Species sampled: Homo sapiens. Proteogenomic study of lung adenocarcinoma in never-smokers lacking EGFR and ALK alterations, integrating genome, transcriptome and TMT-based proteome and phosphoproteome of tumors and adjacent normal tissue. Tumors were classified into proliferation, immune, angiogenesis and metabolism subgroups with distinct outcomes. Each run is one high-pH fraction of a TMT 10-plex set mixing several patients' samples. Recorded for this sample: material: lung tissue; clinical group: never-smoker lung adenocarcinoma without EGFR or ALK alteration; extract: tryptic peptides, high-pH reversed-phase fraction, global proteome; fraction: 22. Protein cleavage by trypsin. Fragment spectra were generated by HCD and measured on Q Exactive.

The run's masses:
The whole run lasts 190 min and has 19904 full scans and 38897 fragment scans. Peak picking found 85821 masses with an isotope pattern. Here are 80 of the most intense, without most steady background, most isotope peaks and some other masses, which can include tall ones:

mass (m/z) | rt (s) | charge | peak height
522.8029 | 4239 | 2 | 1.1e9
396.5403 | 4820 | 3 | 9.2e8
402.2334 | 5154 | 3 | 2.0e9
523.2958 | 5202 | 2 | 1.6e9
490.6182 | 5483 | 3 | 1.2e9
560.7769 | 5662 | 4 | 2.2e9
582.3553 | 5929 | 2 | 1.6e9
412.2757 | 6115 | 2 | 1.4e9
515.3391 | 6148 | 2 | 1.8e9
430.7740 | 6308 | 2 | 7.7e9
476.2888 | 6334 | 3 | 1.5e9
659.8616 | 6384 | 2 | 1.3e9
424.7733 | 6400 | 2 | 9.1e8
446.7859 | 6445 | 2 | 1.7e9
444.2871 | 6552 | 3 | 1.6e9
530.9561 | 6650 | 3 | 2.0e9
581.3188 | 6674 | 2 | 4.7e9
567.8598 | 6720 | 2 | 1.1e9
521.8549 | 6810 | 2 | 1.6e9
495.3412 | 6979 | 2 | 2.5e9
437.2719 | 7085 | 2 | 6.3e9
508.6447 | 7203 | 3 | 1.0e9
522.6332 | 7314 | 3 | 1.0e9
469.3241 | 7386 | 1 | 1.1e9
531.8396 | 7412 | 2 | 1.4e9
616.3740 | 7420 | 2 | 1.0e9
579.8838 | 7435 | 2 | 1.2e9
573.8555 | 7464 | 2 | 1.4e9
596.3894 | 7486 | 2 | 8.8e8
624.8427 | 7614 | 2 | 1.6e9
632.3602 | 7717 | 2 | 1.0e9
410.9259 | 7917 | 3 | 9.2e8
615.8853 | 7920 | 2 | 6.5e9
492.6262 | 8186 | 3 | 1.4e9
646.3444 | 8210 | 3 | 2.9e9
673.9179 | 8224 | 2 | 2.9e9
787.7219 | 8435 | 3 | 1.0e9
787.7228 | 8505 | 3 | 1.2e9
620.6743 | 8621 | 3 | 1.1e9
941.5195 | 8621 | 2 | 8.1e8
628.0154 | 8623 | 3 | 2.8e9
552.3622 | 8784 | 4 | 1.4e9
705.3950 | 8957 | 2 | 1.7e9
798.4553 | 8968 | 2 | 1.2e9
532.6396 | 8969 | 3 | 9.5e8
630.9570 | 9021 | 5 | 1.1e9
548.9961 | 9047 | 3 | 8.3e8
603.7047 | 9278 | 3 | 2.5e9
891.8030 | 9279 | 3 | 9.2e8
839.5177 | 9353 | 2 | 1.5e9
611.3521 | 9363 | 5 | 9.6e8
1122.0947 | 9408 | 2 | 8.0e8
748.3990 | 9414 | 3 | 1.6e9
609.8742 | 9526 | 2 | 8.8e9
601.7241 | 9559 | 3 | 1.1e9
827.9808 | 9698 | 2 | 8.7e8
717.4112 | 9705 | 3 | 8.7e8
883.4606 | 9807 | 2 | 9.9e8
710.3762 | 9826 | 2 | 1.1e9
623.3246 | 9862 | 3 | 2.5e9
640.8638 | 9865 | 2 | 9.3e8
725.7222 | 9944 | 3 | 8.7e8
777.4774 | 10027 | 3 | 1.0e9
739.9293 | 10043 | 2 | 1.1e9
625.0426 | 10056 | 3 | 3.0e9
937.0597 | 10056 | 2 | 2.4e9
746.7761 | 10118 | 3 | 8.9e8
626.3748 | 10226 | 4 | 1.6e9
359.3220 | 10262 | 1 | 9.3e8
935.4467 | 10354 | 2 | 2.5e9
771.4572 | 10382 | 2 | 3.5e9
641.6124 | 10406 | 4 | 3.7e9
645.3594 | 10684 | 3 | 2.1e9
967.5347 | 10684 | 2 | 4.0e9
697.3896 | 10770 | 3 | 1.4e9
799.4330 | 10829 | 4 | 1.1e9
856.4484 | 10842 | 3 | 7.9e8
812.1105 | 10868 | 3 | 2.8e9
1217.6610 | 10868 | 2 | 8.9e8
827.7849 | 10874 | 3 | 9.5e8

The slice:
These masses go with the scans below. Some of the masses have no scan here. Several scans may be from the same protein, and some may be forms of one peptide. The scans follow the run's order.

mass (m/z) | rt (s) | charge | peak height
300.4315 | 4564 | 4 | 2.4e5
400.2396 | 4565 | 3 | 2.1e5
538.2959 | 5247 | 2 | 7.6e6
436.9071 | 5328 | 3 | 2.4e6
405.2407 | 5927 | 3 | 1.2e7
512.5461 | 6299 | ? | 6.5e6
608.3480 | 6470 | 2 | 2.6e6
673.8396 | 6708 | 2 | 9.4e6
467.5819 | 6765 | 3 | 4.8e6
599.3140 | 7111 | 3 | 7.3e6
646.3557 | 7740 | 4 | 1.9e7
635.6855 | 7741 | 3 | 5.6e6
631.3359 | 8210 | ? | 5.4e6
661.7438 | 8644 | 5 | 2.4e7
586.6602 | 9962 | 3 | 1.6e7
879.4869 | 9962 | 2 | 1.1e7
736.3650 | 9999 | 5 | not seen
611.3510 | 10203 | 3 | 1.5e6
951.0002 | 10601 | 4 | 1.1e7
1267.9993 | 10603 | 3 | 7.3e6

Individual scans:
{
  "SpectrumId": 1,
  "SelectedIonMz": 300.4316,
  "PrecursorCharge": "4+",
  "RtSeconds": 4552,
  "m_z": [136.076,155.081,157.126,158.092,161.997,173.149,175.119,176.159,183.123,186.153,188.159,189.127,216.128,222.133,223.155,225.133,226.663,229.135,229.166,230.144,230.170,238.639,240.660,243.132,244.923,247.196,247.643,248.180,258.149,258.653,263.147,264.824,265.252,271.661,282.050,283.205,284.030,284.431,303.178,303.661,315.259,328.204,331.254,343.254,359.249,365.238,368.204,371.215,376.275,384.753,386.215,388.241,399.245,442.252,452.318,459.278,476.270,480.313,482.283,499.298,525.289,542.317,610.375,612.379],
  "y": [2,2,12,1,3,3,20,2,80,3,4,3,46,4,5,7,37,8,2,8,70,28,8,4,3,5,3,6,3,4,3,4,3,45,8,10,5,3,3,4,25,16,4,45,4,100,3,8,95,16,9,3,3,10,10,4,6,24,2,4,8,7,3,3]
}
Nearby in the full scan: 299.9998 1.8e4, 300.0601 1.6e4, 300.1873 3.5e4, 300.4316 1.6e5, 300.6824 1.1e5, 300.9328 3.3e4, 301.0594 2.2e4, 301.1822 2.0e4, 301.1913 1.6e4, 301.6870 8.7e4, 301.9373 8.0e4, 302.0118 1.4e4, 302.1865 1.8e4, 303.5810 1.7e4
Peak assignments:
- y1, 175.119
- y3, 388.241
- y4, 459.278
- y4(2+), 230.144
- y5(2+), 303.661
- b1, 343.254
- b2, 480.313
- b2(2+), 240.660
- y1-NH3, 158.092
- y3-NH3, 371.215
- y4-NH3, 442.252
- y5-CH4SO, 542.317
- y5-CH4SO(2+), 271.661
- a1, 315.259
- a2, 452.318
- prec-CH4SO(4+), 284.431
- tag ion, 230.170
Best candidate: [TMT6plex]-LHIM[Oxidation]AGRR (confidence 0.99)

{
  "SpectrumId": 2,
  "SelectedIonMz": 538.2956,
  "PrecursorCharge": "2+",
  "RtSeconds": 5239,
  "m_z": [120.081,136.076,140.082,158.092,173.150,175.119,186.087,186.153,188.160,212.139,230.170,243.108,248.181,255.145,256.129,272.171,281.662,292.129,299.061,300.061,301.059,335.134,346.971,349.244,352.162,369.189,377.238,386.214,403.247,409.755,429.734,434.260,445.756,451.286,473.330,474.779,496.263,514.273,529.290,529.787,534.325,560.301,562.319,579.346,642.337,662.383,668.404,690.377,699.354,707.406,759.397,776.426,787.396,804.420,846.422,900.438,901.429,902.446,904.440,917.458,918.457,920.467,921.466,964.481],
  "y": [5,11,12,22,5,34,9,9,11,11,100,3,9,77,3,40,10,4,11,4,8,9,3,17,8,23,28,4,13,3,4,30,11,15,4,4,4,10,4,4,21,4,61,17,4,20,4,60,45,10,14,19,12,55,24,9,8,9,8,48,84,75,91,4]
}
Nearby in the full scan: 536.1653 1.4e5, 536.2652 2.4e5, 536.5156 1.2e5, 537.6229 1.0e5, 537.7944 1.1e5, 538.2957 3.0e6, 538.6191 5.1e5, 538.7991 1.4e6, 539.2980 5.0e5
Peak assignments:
- y1, 175.119
- y2, 272.171
- y3, 386.214
- y4, 514.273
- y5, 642.337
- y6, 699.354
- b1, 377.238
- b2, 434.260
- b3, 562.319
- b4, 690.377
- b5, 804.420
- y1-NH3, 158.092
- y2-NH3, 255.145
- y3-NH3, 369.189
- y4-H2O, 496.263
- b5-NH3, 787.396
- a1, 349.244
- a3, 534.325
- a4, 662.383
- a5, 776.426
- prec-H2O(2+), 529.290
- prec-NH3(2+), 529.787
- int. GQ, 186.087
- int. QN, 243.108
- F immonium, 120.081
- tag ion, 230.170
Best candidate: [TMT6plex]-FGQQNPR (confidence 0.99)

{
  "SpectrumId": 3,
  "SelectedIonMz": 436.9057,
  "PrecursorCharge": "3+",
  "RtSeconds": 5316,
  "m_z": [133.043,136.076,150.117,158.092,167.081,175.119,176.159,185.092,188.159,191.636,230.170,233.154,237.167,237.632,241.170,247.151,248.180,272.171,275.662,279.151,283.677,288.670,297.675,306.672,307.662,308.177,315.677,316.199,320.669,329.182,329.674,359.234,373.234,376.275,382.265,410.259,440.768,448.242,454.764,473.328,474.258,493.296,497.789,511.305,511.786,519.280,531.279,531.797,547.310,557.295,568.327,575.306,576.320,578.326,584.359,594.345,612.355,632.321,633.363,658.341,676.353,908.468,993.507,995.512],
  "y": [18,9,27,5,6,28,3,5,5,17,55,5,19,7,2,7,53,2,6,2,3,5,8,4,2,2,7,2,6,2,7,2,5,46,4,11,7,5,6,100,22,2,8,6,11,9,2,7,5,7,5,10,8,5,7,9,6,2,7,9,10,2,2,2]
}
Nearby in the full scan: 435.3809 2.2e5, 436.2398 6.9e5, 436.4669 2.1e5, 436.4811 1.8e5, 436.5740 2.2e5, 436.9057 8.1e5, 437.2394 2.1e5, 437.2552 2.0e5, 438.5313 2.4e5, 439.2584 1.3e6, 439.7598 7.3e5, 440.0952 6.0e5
Peak assignments:
- y1, 376.275
- y2, 473.328
- y2(2+), 237.167
- y3, 633.363
- b2, 474.258
- b3, 575.306
- b4, 676.353
- b2-CH4SO, 410.259
- b3-CH4SO, 511.305
- b3-H2O, 557.295
- b4-CH4SO, 612.355
- b4-H2O, 658.341
- a3, 547.310
- C(cam) immonium, 133.043
- tag ion, 230.170
Best candidate: [TMT6plex]-PM[Oxidation]TTC[Carbamidomethyl]PK[TMT6plex] (confidence 0.70)

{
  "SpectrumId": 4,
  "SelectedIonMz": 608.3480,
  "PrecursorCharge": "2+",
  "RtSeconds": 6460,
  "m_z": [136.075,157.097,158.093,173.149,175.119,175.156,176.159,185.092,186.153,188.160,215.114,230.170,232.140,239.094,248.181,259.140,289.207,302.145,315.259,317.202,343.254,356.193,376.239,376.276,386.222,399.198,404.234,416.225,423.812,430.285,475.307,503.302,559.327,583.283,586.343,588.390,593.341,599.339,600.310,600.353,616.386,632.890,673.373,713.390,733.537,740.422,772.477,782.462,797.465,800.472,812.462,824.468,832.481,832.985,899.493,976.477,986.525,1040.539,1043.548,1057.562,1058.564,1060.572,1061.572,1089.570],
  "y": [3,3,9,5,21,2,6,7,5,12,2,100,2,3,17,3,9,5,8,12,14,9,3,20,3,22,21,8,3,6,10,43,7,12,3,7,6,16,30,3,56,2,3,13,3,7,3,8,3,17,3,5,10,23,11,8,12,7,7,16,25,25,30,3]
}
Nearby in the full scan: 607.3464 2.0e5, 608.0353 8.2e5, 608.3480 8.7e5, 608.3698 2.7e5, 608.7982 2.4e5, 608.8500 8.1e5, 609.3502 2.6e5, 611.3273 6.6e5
Peak assignments:
- y1, 175.119
- y2, 232.140
- y4, 416.225
- y6, 600.310
- y7, 713.390
- y8, 812.462
- y9, 899.493
- b1, 317.202
- b2, 404.234
- b3, 503.302
- b4, 616.386
- b6, 800.472
- y1-NH3, 158.093
- y2-NH3, 215.114
- y3-NH3, 302.145
- y4-NH3, 399.198
- y6-NH3, 583.283
- b2-H2O, 386.222
- b6-H2O, 782.462
- a1, 289.207
- a2, 376.239
- a3, 475.307
- a4, 588.390
- a6, 772.477
- prec-H2O(2+), 599.339
- int. PS-CO, 157.097
- int. PS, 185.092
- tag ion, 230.170
Best candidate: [TMT6plex]-SSVLPSPSGR (confidence 0.99)

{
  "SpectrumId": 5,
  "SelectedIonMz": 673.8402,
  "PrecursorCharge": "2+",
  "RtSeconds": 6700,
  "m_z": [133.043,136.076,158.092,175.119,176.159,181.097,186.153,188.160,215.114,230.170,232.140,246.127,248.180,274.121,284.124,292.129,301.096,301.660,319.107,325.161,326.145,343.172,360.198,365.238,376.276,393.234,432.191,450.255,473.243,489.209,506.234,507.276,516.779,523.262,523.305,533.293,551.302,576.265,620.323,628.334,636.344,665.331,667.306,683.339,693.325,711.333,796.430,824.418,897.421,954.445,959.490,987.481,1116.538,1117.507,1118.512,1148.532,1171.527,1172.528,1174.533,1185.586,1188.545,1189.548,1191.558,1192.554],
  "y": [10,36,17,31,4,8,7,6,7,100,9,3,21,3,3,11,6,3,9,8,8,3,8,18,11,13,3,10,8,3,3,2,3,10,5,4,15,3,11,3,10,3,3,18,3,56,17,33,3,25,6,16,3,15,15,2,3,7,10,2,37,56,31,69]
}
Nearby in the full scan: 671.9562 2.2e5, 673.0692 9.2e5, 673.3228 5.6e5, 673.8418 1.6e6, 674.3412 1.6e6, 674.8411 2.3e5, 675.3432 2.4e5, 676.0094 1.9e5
Peak assignments:
- y1, 175.119
- y2, 232.140
- y3, 360.198
- y4, 523.262
- y5, 636.344
- y7, 897.421
- y8, 954.445
- b1, 393.234
- b2, 450.255
- b3, 551.302
- b4, 711.333
- b5, 824.418
- b6, 987.481
- y1-NH3, 158.092
- y2-NH3, 215.114
- y3-NH3, 343.172
- y4-NH3, 506.234
- b3-H2O, 533.293
- b4-H2O, 693.325
- a1, 365.238
- a3, 523.305
- a4, 683.339
- a6, 959.490
- prec-NH3(2+), 665.331
- int. GTC[Carbamidomethyl]-H2O, 301.096
- int. GTC[Carbamidomethyl], 319.107
- int. GTC[Carbamidomethyl]I, 432.191
- C(cam) immonium, 133.043
- Y immonium, 136.076
- tag ion, 230.170
Best candidate: [TMT6plex]-YGTC[Carbamidomethyl]IYQGR (confidence 0.99)

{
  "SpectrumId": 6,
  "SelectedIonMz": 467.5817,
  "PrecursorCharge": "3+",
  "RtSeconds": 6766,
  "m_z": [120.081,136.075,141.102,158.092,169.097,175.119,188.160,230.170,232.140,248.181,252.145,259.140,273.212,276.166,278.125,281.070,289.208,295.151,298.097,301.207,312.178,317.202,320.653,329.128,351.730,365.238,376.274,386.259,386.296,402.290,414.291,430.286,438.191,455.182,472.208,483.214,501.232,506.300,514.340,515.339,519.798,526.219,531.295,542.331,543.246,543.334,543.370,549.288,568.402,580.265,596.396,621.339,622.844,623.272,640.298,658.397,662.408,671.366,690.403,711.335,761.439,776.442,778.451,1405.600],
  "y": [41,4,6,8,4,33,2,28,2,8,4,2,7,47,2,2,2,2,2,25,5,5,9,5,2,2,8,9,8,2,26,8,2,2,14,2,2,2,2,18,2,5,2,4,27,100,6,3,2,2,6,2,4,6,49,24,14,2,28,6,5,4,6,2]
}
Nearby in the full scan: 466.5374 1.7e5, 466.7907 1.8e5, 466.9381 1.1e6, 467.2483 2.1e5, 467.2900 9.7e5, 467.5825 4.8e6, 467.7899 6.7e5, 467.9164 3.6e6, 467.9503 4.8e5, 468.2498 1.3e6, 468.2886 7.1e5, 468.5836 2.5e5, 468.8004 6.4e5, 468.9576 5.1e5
Peak assignments:
- y1, 175.119
- y2, 312.178
- y3, 472.208
- y4, 543.246
- y5, 640.298
- y5(2+), 320.653
- y6, 711.335
- b1, 301.207
- b2, 414.291
- b3, 543.334
- b4, 690.403
- b5, 761.439
- y1-NH3, 158.092
- y2-NH3, 295.151
- y3-NH3, 455.182
- y4-NH3, 526.219
- y5-NH3, 623.272
- a1, 273.212
- a2, 386.296
- a3, 515.339
- a4, 662.408
- int. AP-CO, 141.102
- int. AP, 169.097
- int. C[Carbamidomethyl]H, 298.097
- int. PAC[Carbamidomethyl], 329.128
- F immonium, 120.081
- tag ion, 230.170
Best candidate: [TMT6plex]-ALEFAPAC[Carbamidomethyl]HR (confidence 0.99)

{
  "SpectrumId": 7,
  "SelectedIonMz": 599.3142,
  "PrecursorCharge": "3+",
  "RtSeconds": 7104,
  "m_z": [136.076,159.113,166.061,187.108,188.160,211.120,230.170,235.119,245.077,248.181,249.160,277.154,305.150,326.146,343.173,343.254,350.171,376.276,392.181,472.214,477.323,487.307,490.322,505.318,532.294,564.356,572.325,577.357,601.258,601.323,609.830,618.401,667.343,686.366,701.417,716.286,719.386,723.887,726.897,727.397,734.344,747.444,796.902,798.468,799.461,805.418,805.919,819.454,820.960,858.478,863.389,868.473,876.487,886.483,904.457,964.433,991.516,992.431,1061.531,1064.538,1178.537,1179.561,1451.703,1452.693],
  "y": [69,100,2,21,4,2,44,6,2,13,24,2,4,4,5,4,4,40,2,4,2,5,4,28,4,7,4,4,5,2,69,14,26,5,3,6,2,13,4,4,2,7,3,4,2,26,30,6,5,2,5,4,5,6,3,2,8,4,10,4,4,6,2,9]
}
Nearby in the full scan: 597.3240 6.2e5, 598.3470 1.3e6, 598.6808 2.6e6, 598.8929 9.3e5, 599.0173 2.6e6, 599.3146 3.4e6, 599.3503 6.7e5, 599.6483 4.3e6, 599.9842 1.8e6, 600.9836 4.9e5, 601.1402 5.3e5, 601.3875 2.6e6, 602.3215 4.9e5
Peak assignments:
- y1, 376.276
- y2, 505.318
- y3, 618.401
- y4, 747.444
- y5, 876.487
- y6, 991.516
- y8(2+), 609.830
- y9(2+), 667.343
- y10(2+), 723.887
- b2, 187.108
- b3, 350.171
- b7, 805.418
- b10, 1178.537
- y2-H2O, 487.307
- y5-H2O, 858.478
- y8-NH3(2+), 601.323
- y11-NH3(2+), 796.902
- a2, 159.113
- int. DE, 245.077
- int. YI-CO, 249.160
- int. YI, 277.154
- int. DAR, 343.173
- int. YID, 392.181
- int. ARDE, 472.214
- Y immonium, 136.076
- tag ion, 230.170
Best candidate: SVYIDARDEELEK[TMT6plex] (confidence 0.99)

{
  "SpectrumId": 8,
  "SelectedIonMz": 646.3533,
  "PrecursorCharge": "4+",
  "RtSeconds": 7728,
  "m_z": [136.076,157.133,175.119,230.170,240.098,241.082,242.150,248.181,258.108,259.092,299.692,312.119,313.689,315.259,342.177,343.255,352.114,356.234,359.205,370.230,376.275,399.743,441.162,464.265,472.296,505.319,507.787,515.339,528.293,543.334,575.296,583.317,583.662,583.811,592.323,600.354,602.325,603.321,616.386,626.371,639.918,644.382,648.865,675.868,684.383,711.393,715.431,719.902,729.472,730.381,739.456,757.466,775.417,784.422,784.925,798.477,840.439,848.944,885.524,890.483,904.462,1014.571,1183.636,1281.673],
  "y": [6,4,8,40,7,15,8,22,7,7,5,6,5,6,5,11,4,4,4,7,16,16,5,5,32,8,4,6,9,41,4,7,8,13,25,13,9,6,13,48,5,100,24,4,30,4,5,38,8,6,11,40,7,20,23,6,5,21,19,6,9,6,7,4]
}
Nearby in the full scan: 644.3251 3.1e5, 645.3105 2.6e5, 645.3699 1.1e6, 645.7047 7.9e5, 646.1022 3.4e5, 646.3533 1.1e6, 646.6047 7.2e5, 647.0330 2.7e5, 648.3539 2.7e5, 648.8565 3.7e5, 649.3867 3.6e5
Peak assignments:
- y1, 376.275
- y2, 505.319
- y4, 798.477
- y4(2+), 399.743
- y5(2+), 464.265
- y6(2+), 528.293
- y7, 1183.636
- y7(2+), 592.323
- y8(2+), 648.865
- y9(2+), 684.383
- y10(2+), 719.902
- y11(2+), 784.422
- y12(2+), 848.944
- b1, 343.255
- b2, 472.296
- b3, 543.334
- b4, 644.382
- b5, 757.466
- b6, 885.524
- b7, 1014.571
- y7-H2O(2+), 583.317
- y7-NH3(2+), 583.811
- y9-NH3(2+), 675.868
- y10-NH3(2+), 711.393
- y11-H2O(2+), 775.417
- y12-NH3(2+), 840.439
- y13-NH3(2+), 904.462
- b4-H2O, 626.371
- b5-H2O, 739.456
- a1, 315.259
- a3, 515.339
- a4, 616.386
- a5, 729.472
- int. QE-H2O, 240.098
- int. EE-H2O, 241.082
- int. LQ, 242.150
- int. QE, 258.108
- int. EE, 259.092
- tag ion, 230.170
- y11(2+)+i, 784.925
Best candidate: [TMT6plex]-LEATLQEEAAIQQEHREK[TMT6plex] picked at isotope +1 (confidence 0.99)

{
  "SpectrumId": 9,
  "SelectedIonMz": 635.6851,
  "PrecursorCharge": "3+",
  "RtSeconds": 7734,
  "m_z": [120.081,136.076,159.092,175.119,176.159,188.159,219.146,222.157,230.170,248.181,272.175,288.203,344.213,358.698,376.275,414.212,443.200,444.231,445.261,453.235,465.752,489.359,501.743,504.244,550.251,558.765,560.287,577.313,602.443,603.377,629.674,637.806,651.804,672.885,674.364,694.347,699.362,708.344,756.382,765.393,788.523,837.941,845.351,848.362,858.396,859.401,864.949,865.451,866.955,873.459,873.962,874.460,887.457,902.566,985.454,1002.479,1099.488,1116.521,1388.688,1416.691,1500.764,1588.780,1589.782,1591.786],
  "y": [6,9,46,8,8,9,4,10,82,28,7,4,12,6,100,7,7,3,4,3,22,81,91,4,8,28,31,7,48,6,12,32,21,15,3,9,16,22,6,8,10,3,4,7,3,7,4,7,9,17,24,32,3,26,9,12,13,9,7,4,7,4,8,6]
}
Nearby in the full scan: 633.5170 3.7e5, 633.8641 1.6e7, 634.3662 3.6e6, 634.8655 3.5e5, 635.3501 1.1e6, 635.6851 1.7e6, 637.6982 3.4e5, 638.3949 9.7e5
Peak assignments:
- y1, 376.275
- y2, 489.359
- y3, 602.443
- y4, 788.523
- y5, 902.566
- y9(2+), 672.885
- b1, 344.213
- b2, 445.261
- b3, 560.287
- b4(2+), 358.698
- b6, 887.457
- b6(2+), 444.231
- b7, 1002.479
- b7(2+), 501.743
- b8, 1116.521
- b8(2+), 558.765
- b9(2+), 651.804
- b10(2+), 708.344
- b4-NH3, 699.362
- b5-NH3, 756.382
- b7-NH3, 985.454
- b8-NH3, 1099.488
- b8-NH3(2+), 550.251
- prec-NH3(3+), 629.674
- int. NWL, 414.212
- int. DRGN, 443.200
- W immonium, 159.092
- tag ion, 230.170
Best candidate: [TMT6plex]-NTDRGNDNWLIK[TMT6plex] picked at isotope +1 (confidence 0.99)

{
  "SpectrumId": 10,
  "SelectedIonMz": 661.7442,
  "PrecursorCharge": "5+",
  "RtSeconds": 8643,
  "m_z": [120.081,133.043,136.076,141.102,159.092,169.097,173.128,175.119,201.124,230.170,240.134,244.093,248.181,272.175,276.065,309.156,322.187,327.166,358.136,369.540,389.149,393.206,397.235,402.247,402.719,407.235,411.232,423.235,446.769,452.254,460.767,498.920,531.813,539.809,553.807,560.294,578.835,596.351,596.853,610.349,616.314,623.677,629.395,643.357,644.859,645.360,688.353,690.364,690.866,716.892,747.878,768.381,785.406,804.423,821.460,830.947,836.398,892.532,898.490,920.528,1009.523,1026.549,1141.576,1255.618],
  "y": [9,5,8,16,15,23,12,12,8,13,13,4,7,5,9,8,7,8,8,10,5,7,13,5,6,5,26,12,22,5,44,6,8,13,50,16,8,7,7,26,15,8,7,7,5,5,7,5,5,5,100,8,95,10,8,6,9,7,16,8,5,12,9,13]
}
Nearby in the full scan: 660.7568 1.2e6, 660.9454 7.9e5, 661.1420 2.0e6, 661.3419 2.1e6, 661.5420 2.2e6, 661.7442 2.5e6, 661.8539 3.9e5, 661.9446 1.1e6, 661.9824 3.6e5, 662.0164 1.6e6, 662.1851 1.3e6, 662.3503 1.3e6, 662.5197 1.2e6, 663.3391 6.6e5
Peak assignments:
- y1, 175.119
- y2, 322.187
- y3, 423.235
- y4, 560.294
- y5, 688.353
- y6, 785.406
- y6(2+), 393.206
- y7, 898.490
- y8, 1026.549
- y9, 1141.576
- y10, 1255.618
- b5, 821.460
- b5(2+), 411.232
- b6, 920.528
- b6(2+), 460.767
- b7(2+), 553.807
- b7(3+), 369.540
- b8(2+), 610.349
- b8(3+), 407.235
- b9(2+), 690.364
- b10(2+), 747.878
- b10(3+), 498.920
- b11(2+), 804.423
- y6-NH3, 768.381
- y8-NH3, 1009.523
- b5-NH3(2+), 402.719
- b6-NH3(2+), 452.254
- a6, 892.532
- int. PA-CO, 141.102
- int. PA, 169.097
- int. SL-CO, 173.128
- int. SL, 201.124
- int. PAA, 240.134
- int. DQ, 244.093
- int. C[Carbamidomethyl]D, 276.065
- int. PAAS, 327.166
- int. NDQ, 358.136
- int. LC[Carbamidomethyl]D, 389.149
- F immonium, 120.081
- C(cam) immonium, 133.043
- W immonium, 159.092
- tag ion, 230.170
- b9(2+)+i, 690.866
Best candidate: [TMT6plex]-NRPSHVWLC[Carbamidomethyl]DLPAASLNDQLPQHTFR picked at isotope +3 (confidence 0.99)

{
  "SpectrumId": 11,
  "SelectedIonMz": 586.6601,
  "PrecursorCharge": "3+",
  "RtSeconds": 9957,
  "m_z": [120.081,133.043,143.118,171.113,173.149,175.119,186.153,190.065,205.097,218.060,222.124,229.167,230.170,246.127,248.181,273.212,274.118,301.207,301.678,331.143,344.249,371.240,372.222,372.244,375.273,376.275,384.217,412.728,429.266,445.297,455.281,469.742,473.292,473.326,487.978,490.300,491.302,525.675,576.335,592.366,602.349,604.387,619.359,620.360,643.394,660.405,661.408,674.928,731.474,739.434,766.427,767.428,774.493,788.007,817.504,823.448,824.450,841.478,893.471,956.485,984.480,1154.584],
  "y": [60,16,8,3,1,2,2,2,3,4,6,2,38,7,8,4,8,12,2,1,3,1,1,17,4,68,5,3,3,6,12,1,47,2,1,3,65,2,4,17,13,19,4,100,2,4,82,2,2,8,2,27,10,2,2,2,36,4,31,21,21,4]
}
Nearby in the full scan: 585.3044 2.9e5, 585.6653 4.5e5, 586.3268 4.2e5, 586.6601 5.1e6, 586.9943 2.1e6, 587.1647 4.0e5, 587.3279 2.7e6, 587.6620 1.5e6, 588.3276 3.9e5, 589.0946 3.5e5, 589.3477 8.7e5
Peak assignments:
- y1, 376.275
- y2, 491.302
- y3, 604.387
- y4, 661.408
- y5, 774.493
- b1, 301.207
- b2, 372.244
- b3, 473.292
- b4, 620.360
- b5, 767.428
- b6, 824.450
- b7, 984.480
- b9, 1154.584
- y4-H2O, 643.394
- b3-H2O, 455.281
- b4-H2O, 602.349
- a1, 273.212
- a2, 344.249
- a3, 445.297
- a4, 592.366
- a5, 739.434
- a7, 956.485
- int. IG-CO, 143.118
- int. IG, 171.113
- int. GC[Carbamidomethyl]-CO, 190.065
- int. FG, 205.097
- int. GC[Carbamidomethyl], 218.060
- int. GC[Carbamidomethyl]I, 331.143
- F immonium, 120.081
- C(cam) immonium, 133.043
- tag ion, 230.170
Best candidate: [TMT6plex]-AATFFGC[Carbamidomethyl]IGIDK[TMT6plex] (confidence 0.99)

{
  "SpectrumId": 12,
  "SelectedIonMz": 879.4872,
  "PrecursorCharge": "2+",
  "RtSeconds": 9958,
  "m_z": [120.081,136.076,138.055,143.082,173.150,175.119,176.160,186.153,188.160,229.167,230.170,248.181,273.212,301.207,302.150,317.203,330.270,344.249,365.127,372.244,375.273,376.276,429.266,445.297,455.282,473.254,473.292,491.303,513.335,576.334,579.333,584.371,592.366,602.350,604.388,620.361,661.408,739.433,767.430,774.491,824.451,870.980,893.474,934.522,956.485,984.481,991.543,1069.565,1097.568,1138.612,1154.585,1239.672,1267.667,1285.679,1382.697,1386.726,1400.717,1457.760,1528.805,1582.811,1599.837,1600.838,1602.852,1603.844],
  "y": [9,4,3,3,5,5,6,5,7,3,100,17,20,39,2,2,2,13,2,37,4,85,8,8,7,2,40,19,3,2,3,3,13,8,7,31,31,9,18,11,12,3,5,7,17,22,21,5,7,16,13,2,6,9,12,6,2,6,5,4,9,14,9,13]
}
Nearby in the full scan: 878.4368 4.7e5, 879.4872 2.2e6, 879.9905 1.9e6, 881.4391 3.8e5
The same neutral mass as scan 11, in a different charge state and at about the same time. Shared peaks include that scan's b6, b7, b9, y1, y2, y3, y4 and y5.
Peak assignments:
- y1, 376.276
- y2, 491.303
- y3, 604.388
- y4, 661.408
- y5, 774.491
- y6, 934.522
- y7, 991.543
- y8, 1138.612
- y9, 1285.679
- y10, 1386.726
- y11, 1457.760
- b1, 301.207
- b2, 372.244
- b3, 473.292
- b4, 620.361
- b5, 767.430
- b6, 824.451
- b7, 984.481
- b8, 1097.568
- b9, 1154.585
- b10, 1267.667
- b11, 1382.697
- b3-H2O, 455.282
- b4-H2O, 602.350
- a1, 273.212
- a2, 344.249
- a3, 445.297
- a4, 592.366
- a5, 739.433
- a7, 956.485
- a8, 1069.565
- a10, 1239.672
- prec-NH3(2+), 870.980
- int. FGC[Carbamidomethyl], 365.127
- F immonium, 120.081
- tag ion, 230.170
Best candidate: [TMT6plex]-AATFFGC[Carbamidomethyl]IGIDK[TMT6plex] (confidence 0.99)

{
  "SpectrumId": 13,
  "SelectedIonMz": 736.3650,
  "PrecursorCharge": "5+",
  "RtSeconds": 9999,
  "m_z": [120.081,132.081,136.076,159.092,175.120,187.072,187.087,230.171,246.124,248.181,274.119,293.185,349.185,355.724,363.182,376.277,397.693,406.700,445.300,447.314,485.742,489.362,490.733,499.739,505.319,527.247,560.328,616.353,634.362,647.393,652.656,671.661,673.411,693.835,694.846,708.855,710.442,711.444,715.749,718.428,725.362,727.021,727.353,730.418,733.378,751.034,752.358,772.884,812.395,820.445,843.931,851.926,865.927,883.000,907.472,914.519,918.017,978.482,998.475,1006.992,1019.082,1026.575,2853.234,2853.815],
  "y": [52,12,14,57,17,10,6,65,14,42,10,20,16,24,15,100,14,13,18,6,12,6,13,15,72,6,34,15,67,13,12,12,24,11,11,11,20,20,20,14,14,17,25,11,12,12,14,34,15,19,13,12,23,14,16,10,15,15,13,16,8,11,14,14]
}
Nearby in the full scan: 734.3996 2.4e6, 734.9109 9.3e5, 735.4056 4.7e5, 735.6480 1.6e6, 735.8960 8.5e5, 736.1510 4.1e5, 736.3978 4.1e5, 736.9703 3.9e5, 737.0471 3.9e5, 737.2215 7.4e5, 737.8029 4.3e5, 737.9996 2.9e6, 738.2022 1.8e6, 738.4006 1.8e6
Peak assignments:
- y1, 376.277
- y2, 505.319
- y3, 634.362
- y4, 820.445
- y5, 907.472
- b4, 725.362
- b4(2+), 363.182
- b5, 812.395
- b5(2+), 406.700
- b6, 998.475
- b6(2+), 499.739
- b10(2+), 708.855
- b11(2+), 772.884
- b12(2+), 865.927
- b14(2+), 978.482
- b14(3+), 652.656
- b15(2+), 1006.992
- b15(3+), 671.661
- y3-H2O, 616.353
- b5-H2O(2+), 397.693
- b6-H2O(2+), 490.733
- int. DA, 187.072
- int. SW-CO, 246.124
- int. SW, 274.119
- int. PIAHQW, 733.378
- F immonium, 120.081
- W immonium, 159.092
- tag ion, 230.171
Best candidate: [TMT6plex]-DGWHSWPIAHQWPQGPSAVDAAFSWEEK[TMT6plex] (confidence 0.90)

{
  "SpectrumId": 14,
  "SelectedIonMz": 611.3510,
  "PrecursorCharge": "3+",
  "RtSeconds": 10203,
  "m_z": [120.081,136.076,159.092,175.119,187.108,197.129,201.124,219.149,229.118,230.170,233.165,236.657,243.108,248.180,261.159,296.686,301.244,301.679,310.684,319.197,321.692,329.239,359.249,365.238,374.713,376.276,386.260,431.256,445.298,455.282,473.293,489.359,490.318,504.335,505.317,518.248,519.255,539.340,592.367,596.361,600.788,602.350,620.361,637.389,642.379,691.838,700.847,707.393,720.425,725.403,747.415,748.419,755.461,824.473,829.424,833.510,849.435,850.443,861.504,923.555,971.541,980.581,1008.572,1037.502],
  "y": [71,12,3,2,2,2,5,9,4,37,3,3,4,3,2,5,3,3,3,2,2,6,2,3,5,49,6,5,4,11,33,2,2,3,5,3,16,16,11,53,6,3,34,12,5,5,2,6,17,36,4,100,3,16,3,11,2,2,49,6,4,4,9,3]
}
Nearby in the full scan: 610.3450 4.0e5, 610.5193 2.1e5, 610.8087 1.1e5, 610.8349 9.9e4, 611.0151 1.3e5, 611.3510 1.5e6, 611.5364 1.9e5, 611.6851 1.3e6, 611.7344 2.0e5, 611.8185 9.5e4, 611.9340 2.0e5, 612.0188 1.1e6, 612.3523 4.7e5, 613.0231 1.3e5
Peak assignments:
- y1, 376.276
- y2, 539.340
- y3, 596.361
- y4, 725.403
- y5, 824.473
- y6, 971.541
- b1, 329.239
- b2, 386.260
- b3, 473.293
- b4, 620.361
- b5, 748.419
- b6, 861.504
- b7, 1008.572
- y1-NH3, 359.249
- y4-H2O, 707.393
- b3-H2O, 455.282
- b4-H2O, 602.350
- a1, 301.244
- a3, 445.298
- a4, 592.367
- a5, 720.425
- a6, 833.510
- a7, 980.581
- int. VE-CO, 201.124
- int. VE, 229.118
- int. LF-CO, 233.165
- int. LF, 261.159
- F immonium, 120.081
- Y immonium, 136.076
- tag ion, 230.170
Best candidate: [TMT6plex]-VGSFQLFVEGYK[TMT6plex] (confidence 0.99)

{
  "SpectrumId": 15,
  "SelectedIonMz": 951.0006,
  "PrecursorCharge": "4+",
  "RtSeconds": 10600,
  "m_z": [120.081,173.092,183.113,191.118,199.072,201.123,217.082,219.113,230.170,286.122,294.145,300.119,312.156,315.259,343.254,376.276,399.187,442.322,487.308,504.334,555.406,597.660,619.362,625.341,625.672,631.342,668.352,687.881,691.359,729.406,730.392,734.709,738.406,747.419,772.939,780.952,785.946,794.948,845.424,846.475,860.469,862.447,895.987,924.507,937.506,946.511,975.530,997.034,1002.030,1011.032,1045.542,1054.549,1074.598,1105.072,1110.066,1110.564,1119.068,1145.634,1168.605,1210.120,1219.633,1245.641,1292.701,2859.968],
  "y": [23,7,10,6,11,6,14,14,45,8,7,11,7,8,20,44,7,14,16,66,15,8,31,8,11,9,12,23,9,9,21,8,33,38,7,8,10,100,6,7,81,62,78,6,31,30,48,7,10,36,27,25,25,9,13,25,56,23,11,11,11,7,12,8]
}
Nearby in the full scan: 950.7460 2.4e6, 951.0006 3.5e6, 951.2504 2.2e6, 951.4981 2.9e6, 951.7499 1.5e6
Peak assignments:
- y1, 376.276
- y2, 504.334
- y3, 619.362
- y4, 747.419
- y5, 862.447
- y6, 975.530
- y7, 1074.598
- y8, 1145.634
- y9, 1292.701
- b1, 343.254
- b2, 442.322
- b3, 555.406
- b10(2+), 687.881
- b11(2+), 738.406
- b12(2+), 794.948
- b13(2+), 860.469
- b14(2+), 895.987
- b15(2+), 946.511
- b16(2+), 1011.032
- b17(2+), 1054.549
- b18(2+), 1119.068
- b19(2+), 1168.605
- y2-NH3, 487.308
- y4-H2O, 729.406
- y4-NH3, 730.392
- y5-NH3, 845.424
- b12-H2O(2+), 785.946
- b15-H2O(2+), 937.506
- b16-H2O(2+), 1002.030
- b17-H2O(2+), 1045.542
- b18-H2O(2+), 1110.066
- b18-NH3(2+), 1110.564
- b20-H2O(2+), 1210.120
- b21-H2O(2+), 1245.641
- a1, 315.259
- int. AT, 173.092
- int. VT-H2O, 183.113
- int. AF-CO, 191.118
- int. DT-H2O, 199.072
- int. VT, 201.123
- int. DT, 217.082
- int. AF, 219.113
- F immonium, 120.081
- tag ion, 230.170
Best candidate: [TMT6plex]-IVIFTQGRDDTIMATESEVTAFAVLDQDQK[TMT6plex] picked at isotope +1 (confidence 0.99)

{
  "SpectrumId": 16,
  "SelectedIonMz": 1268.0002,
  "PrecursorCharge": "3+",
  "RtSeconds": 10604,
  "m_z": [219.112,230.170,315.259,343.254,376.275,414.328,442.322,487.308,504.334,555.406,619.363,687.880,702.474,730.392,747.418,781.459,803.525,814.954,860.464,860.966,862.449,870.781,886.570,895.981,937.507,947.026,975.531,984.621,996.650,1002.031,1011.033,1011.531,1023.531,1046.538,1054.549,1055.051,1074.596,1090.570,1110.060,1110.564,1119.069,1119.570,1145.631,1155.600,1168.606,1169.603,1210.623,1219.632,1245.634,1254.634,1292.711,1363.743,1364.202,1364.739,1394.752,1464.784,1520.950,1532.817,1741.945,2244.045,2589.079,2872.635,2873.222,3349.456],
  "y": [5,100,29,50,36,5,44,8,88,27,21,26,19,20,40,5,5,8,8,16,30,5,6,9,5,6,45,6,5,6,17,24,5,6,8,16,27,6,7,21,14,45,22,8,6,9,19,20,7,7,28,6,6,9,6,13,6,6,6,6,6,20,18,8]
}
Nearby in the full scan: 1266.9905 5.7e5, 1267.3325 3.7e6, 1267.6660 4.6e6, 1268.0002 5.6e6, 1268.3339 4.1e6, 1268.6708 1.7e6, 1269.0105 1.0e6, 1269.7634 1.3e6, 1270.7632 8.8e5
Peak assignments:
- y1, 376.275
- y2, 504.334
- y3, 619.363
- y4, 747.418
- y5, 862.449
- y6, 975.531
- y7, 1074.596
- y8, 1145.631
- y9, 1292.711
- y10, 1363.743
- y11, 1464.784
- b1, 343.254
- b2, 442.322
- b3, 555.406
- b4, 702.474
- b5, 803.525
- b10(2+), 687.880
- b13(2+), 860.464
- b14(2+), 895.981
- b16(2+), 1011.033
- b17(2+), 1054.549
- b18(2+), 1119.069
- b19(2+), 1168.606
- b21(2+), 1254.634
- y2-NH3, 487.308
- y4-NH3, 730.392
- b15-H2O(2+), 937.507
- b16-H2O(2+), 1002.031
- b18-H2O(2+), 1110.060
- b18-NH3(2+), 1110.564
- b20-NH3(2+), 1210.623
- b21-H2O(2+), 1245.634
- a1, 315.259
- a2, 414.328
- int. AF, 219.112
- tag ion, 230.170
- b13(2+)+i, 860.966
- b16(2+)+i, 1011.531
- b17(2+)+i, 1055.051
- b18(2+)+i, 1119.570
- y10+i, 1364.739
Best candidate: [TMT6plex]-IVIFTQGRDDTIMATESEVTAFAVLDQDQK[TMT6plex] picked at isotope +2 (confidence 0.99)

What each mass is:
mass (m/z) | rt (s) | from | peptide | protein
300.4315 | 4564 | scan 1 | [TMT6plex]-LHIM[Oxidation]AGRR | HPX
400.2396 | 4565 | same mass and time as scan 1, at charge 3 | [TMT6plex]-LHIM[Oxidation]AGRR | HPX
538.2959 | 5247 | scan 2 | [TMT6plex]-FGQQNPR | ZC3H15
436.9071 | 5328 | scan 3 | [TMT6plex]-PM[Oxidation]TTC[Carbamidomethyl]PK[TMT6plex] (uncertain) | -
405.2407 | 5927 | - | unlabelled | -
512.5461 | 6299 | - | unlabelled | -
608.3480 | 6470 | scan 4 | [TMT6plex]-SSVLPSPSGR | NUP214
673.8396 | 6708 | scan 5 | [TMT6plex]-YGTC[Carbamidomethyl]IYQGR | DEFA1 (or a close relative)
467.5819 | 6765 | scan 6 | [TMT6plex]-ALEFAPAC[Carbamidomethyl]HR | DNAJC7
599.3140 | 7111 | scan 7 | SVYIDARDEELEK[TMT6plex] | ZC3H15
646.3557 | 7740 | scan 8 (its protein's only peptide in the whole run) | [TMT6plex]-LEATLQEEAAIQQEHREK[TMT6plex] picked at isotope +1 | LETM1 (rests on one peptide)
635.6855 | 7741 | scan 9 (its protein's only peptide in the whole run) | [TMT6plex]-NTDRGNDNWLIK[TMT6plex] picked at isotope +1 | PI4K2A (rests on one peptide)
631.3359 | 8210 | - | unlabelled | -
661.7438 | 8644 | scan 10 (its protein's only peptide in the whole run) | [TMT6plex]-NRPSHVWLC[Carbamidomethyl]DLPAASLNDQLPQHTFR picked at isotope +3 | RABGGTA (rests on one peptide)
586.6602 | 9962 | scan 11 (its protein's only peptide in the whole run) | [TMT6plex]-AATFFGC[Carbamidomethyl]IGIDK[TMT6plex] | ADK (rests on one peptide)
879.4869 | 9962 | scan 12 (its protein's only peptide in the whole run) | [TMT6plex]-AATFFGC[Carbamidomethyl]IGIDK[TMT6plex] | ADK (rests on one peptide)
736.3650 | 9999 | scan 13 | [TMT6plex]-DGWHSWPIAHQWPQGPSAVDAAFSWEEK[TMT6plex] | HPX
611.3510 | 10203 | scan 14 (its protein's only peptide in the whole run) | [TMT6plex]-VGSFQLFVEGYK[TMT6plex] | PI4K2A (rests on one peptide)
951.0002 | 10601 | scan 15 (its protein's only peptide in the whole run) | [TMT6plex]-IVIFTQGRDDTIMATESEVTAFAVLDQDQK[TMT6plex] picked at isotope +1 | ADK (rests on one peptide)
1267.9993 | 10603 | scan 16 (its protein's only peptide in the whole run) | [TMT6plex]-IVIFTQGRDDTIMATESEVTAFAVLDQDQK[TMT6plex] picked at isotope +2 | ADK (rests on one peptide)

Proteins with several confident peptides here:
- Scans 1 and 13: 2 peptides of Hemopexin (HPX, P02790). These scans cover residues 290-317 and 372-379 of its 462 residues.
- Scans 2 and 7: 2 peptides of Zinc finger CCCH domain-containing protein 15 (ZC3H15, Q8WU90). These scans cover residues 52-58 and 135-147 of its 426 residues.
- Scans 9 and 14: 2 peptides of Phosphatidylinositol 4-kinase type 2-alpha (PI4K2A, Q9BTU6). These scans cover residues 257-268 and 306-317 of its 479 residues.
- Scans 11, 12, 15 and 16: 2 peptides of Adenosine kinase (ADK, P55263). These scans cover residues 100-111 and 278-307 of its 362 residues.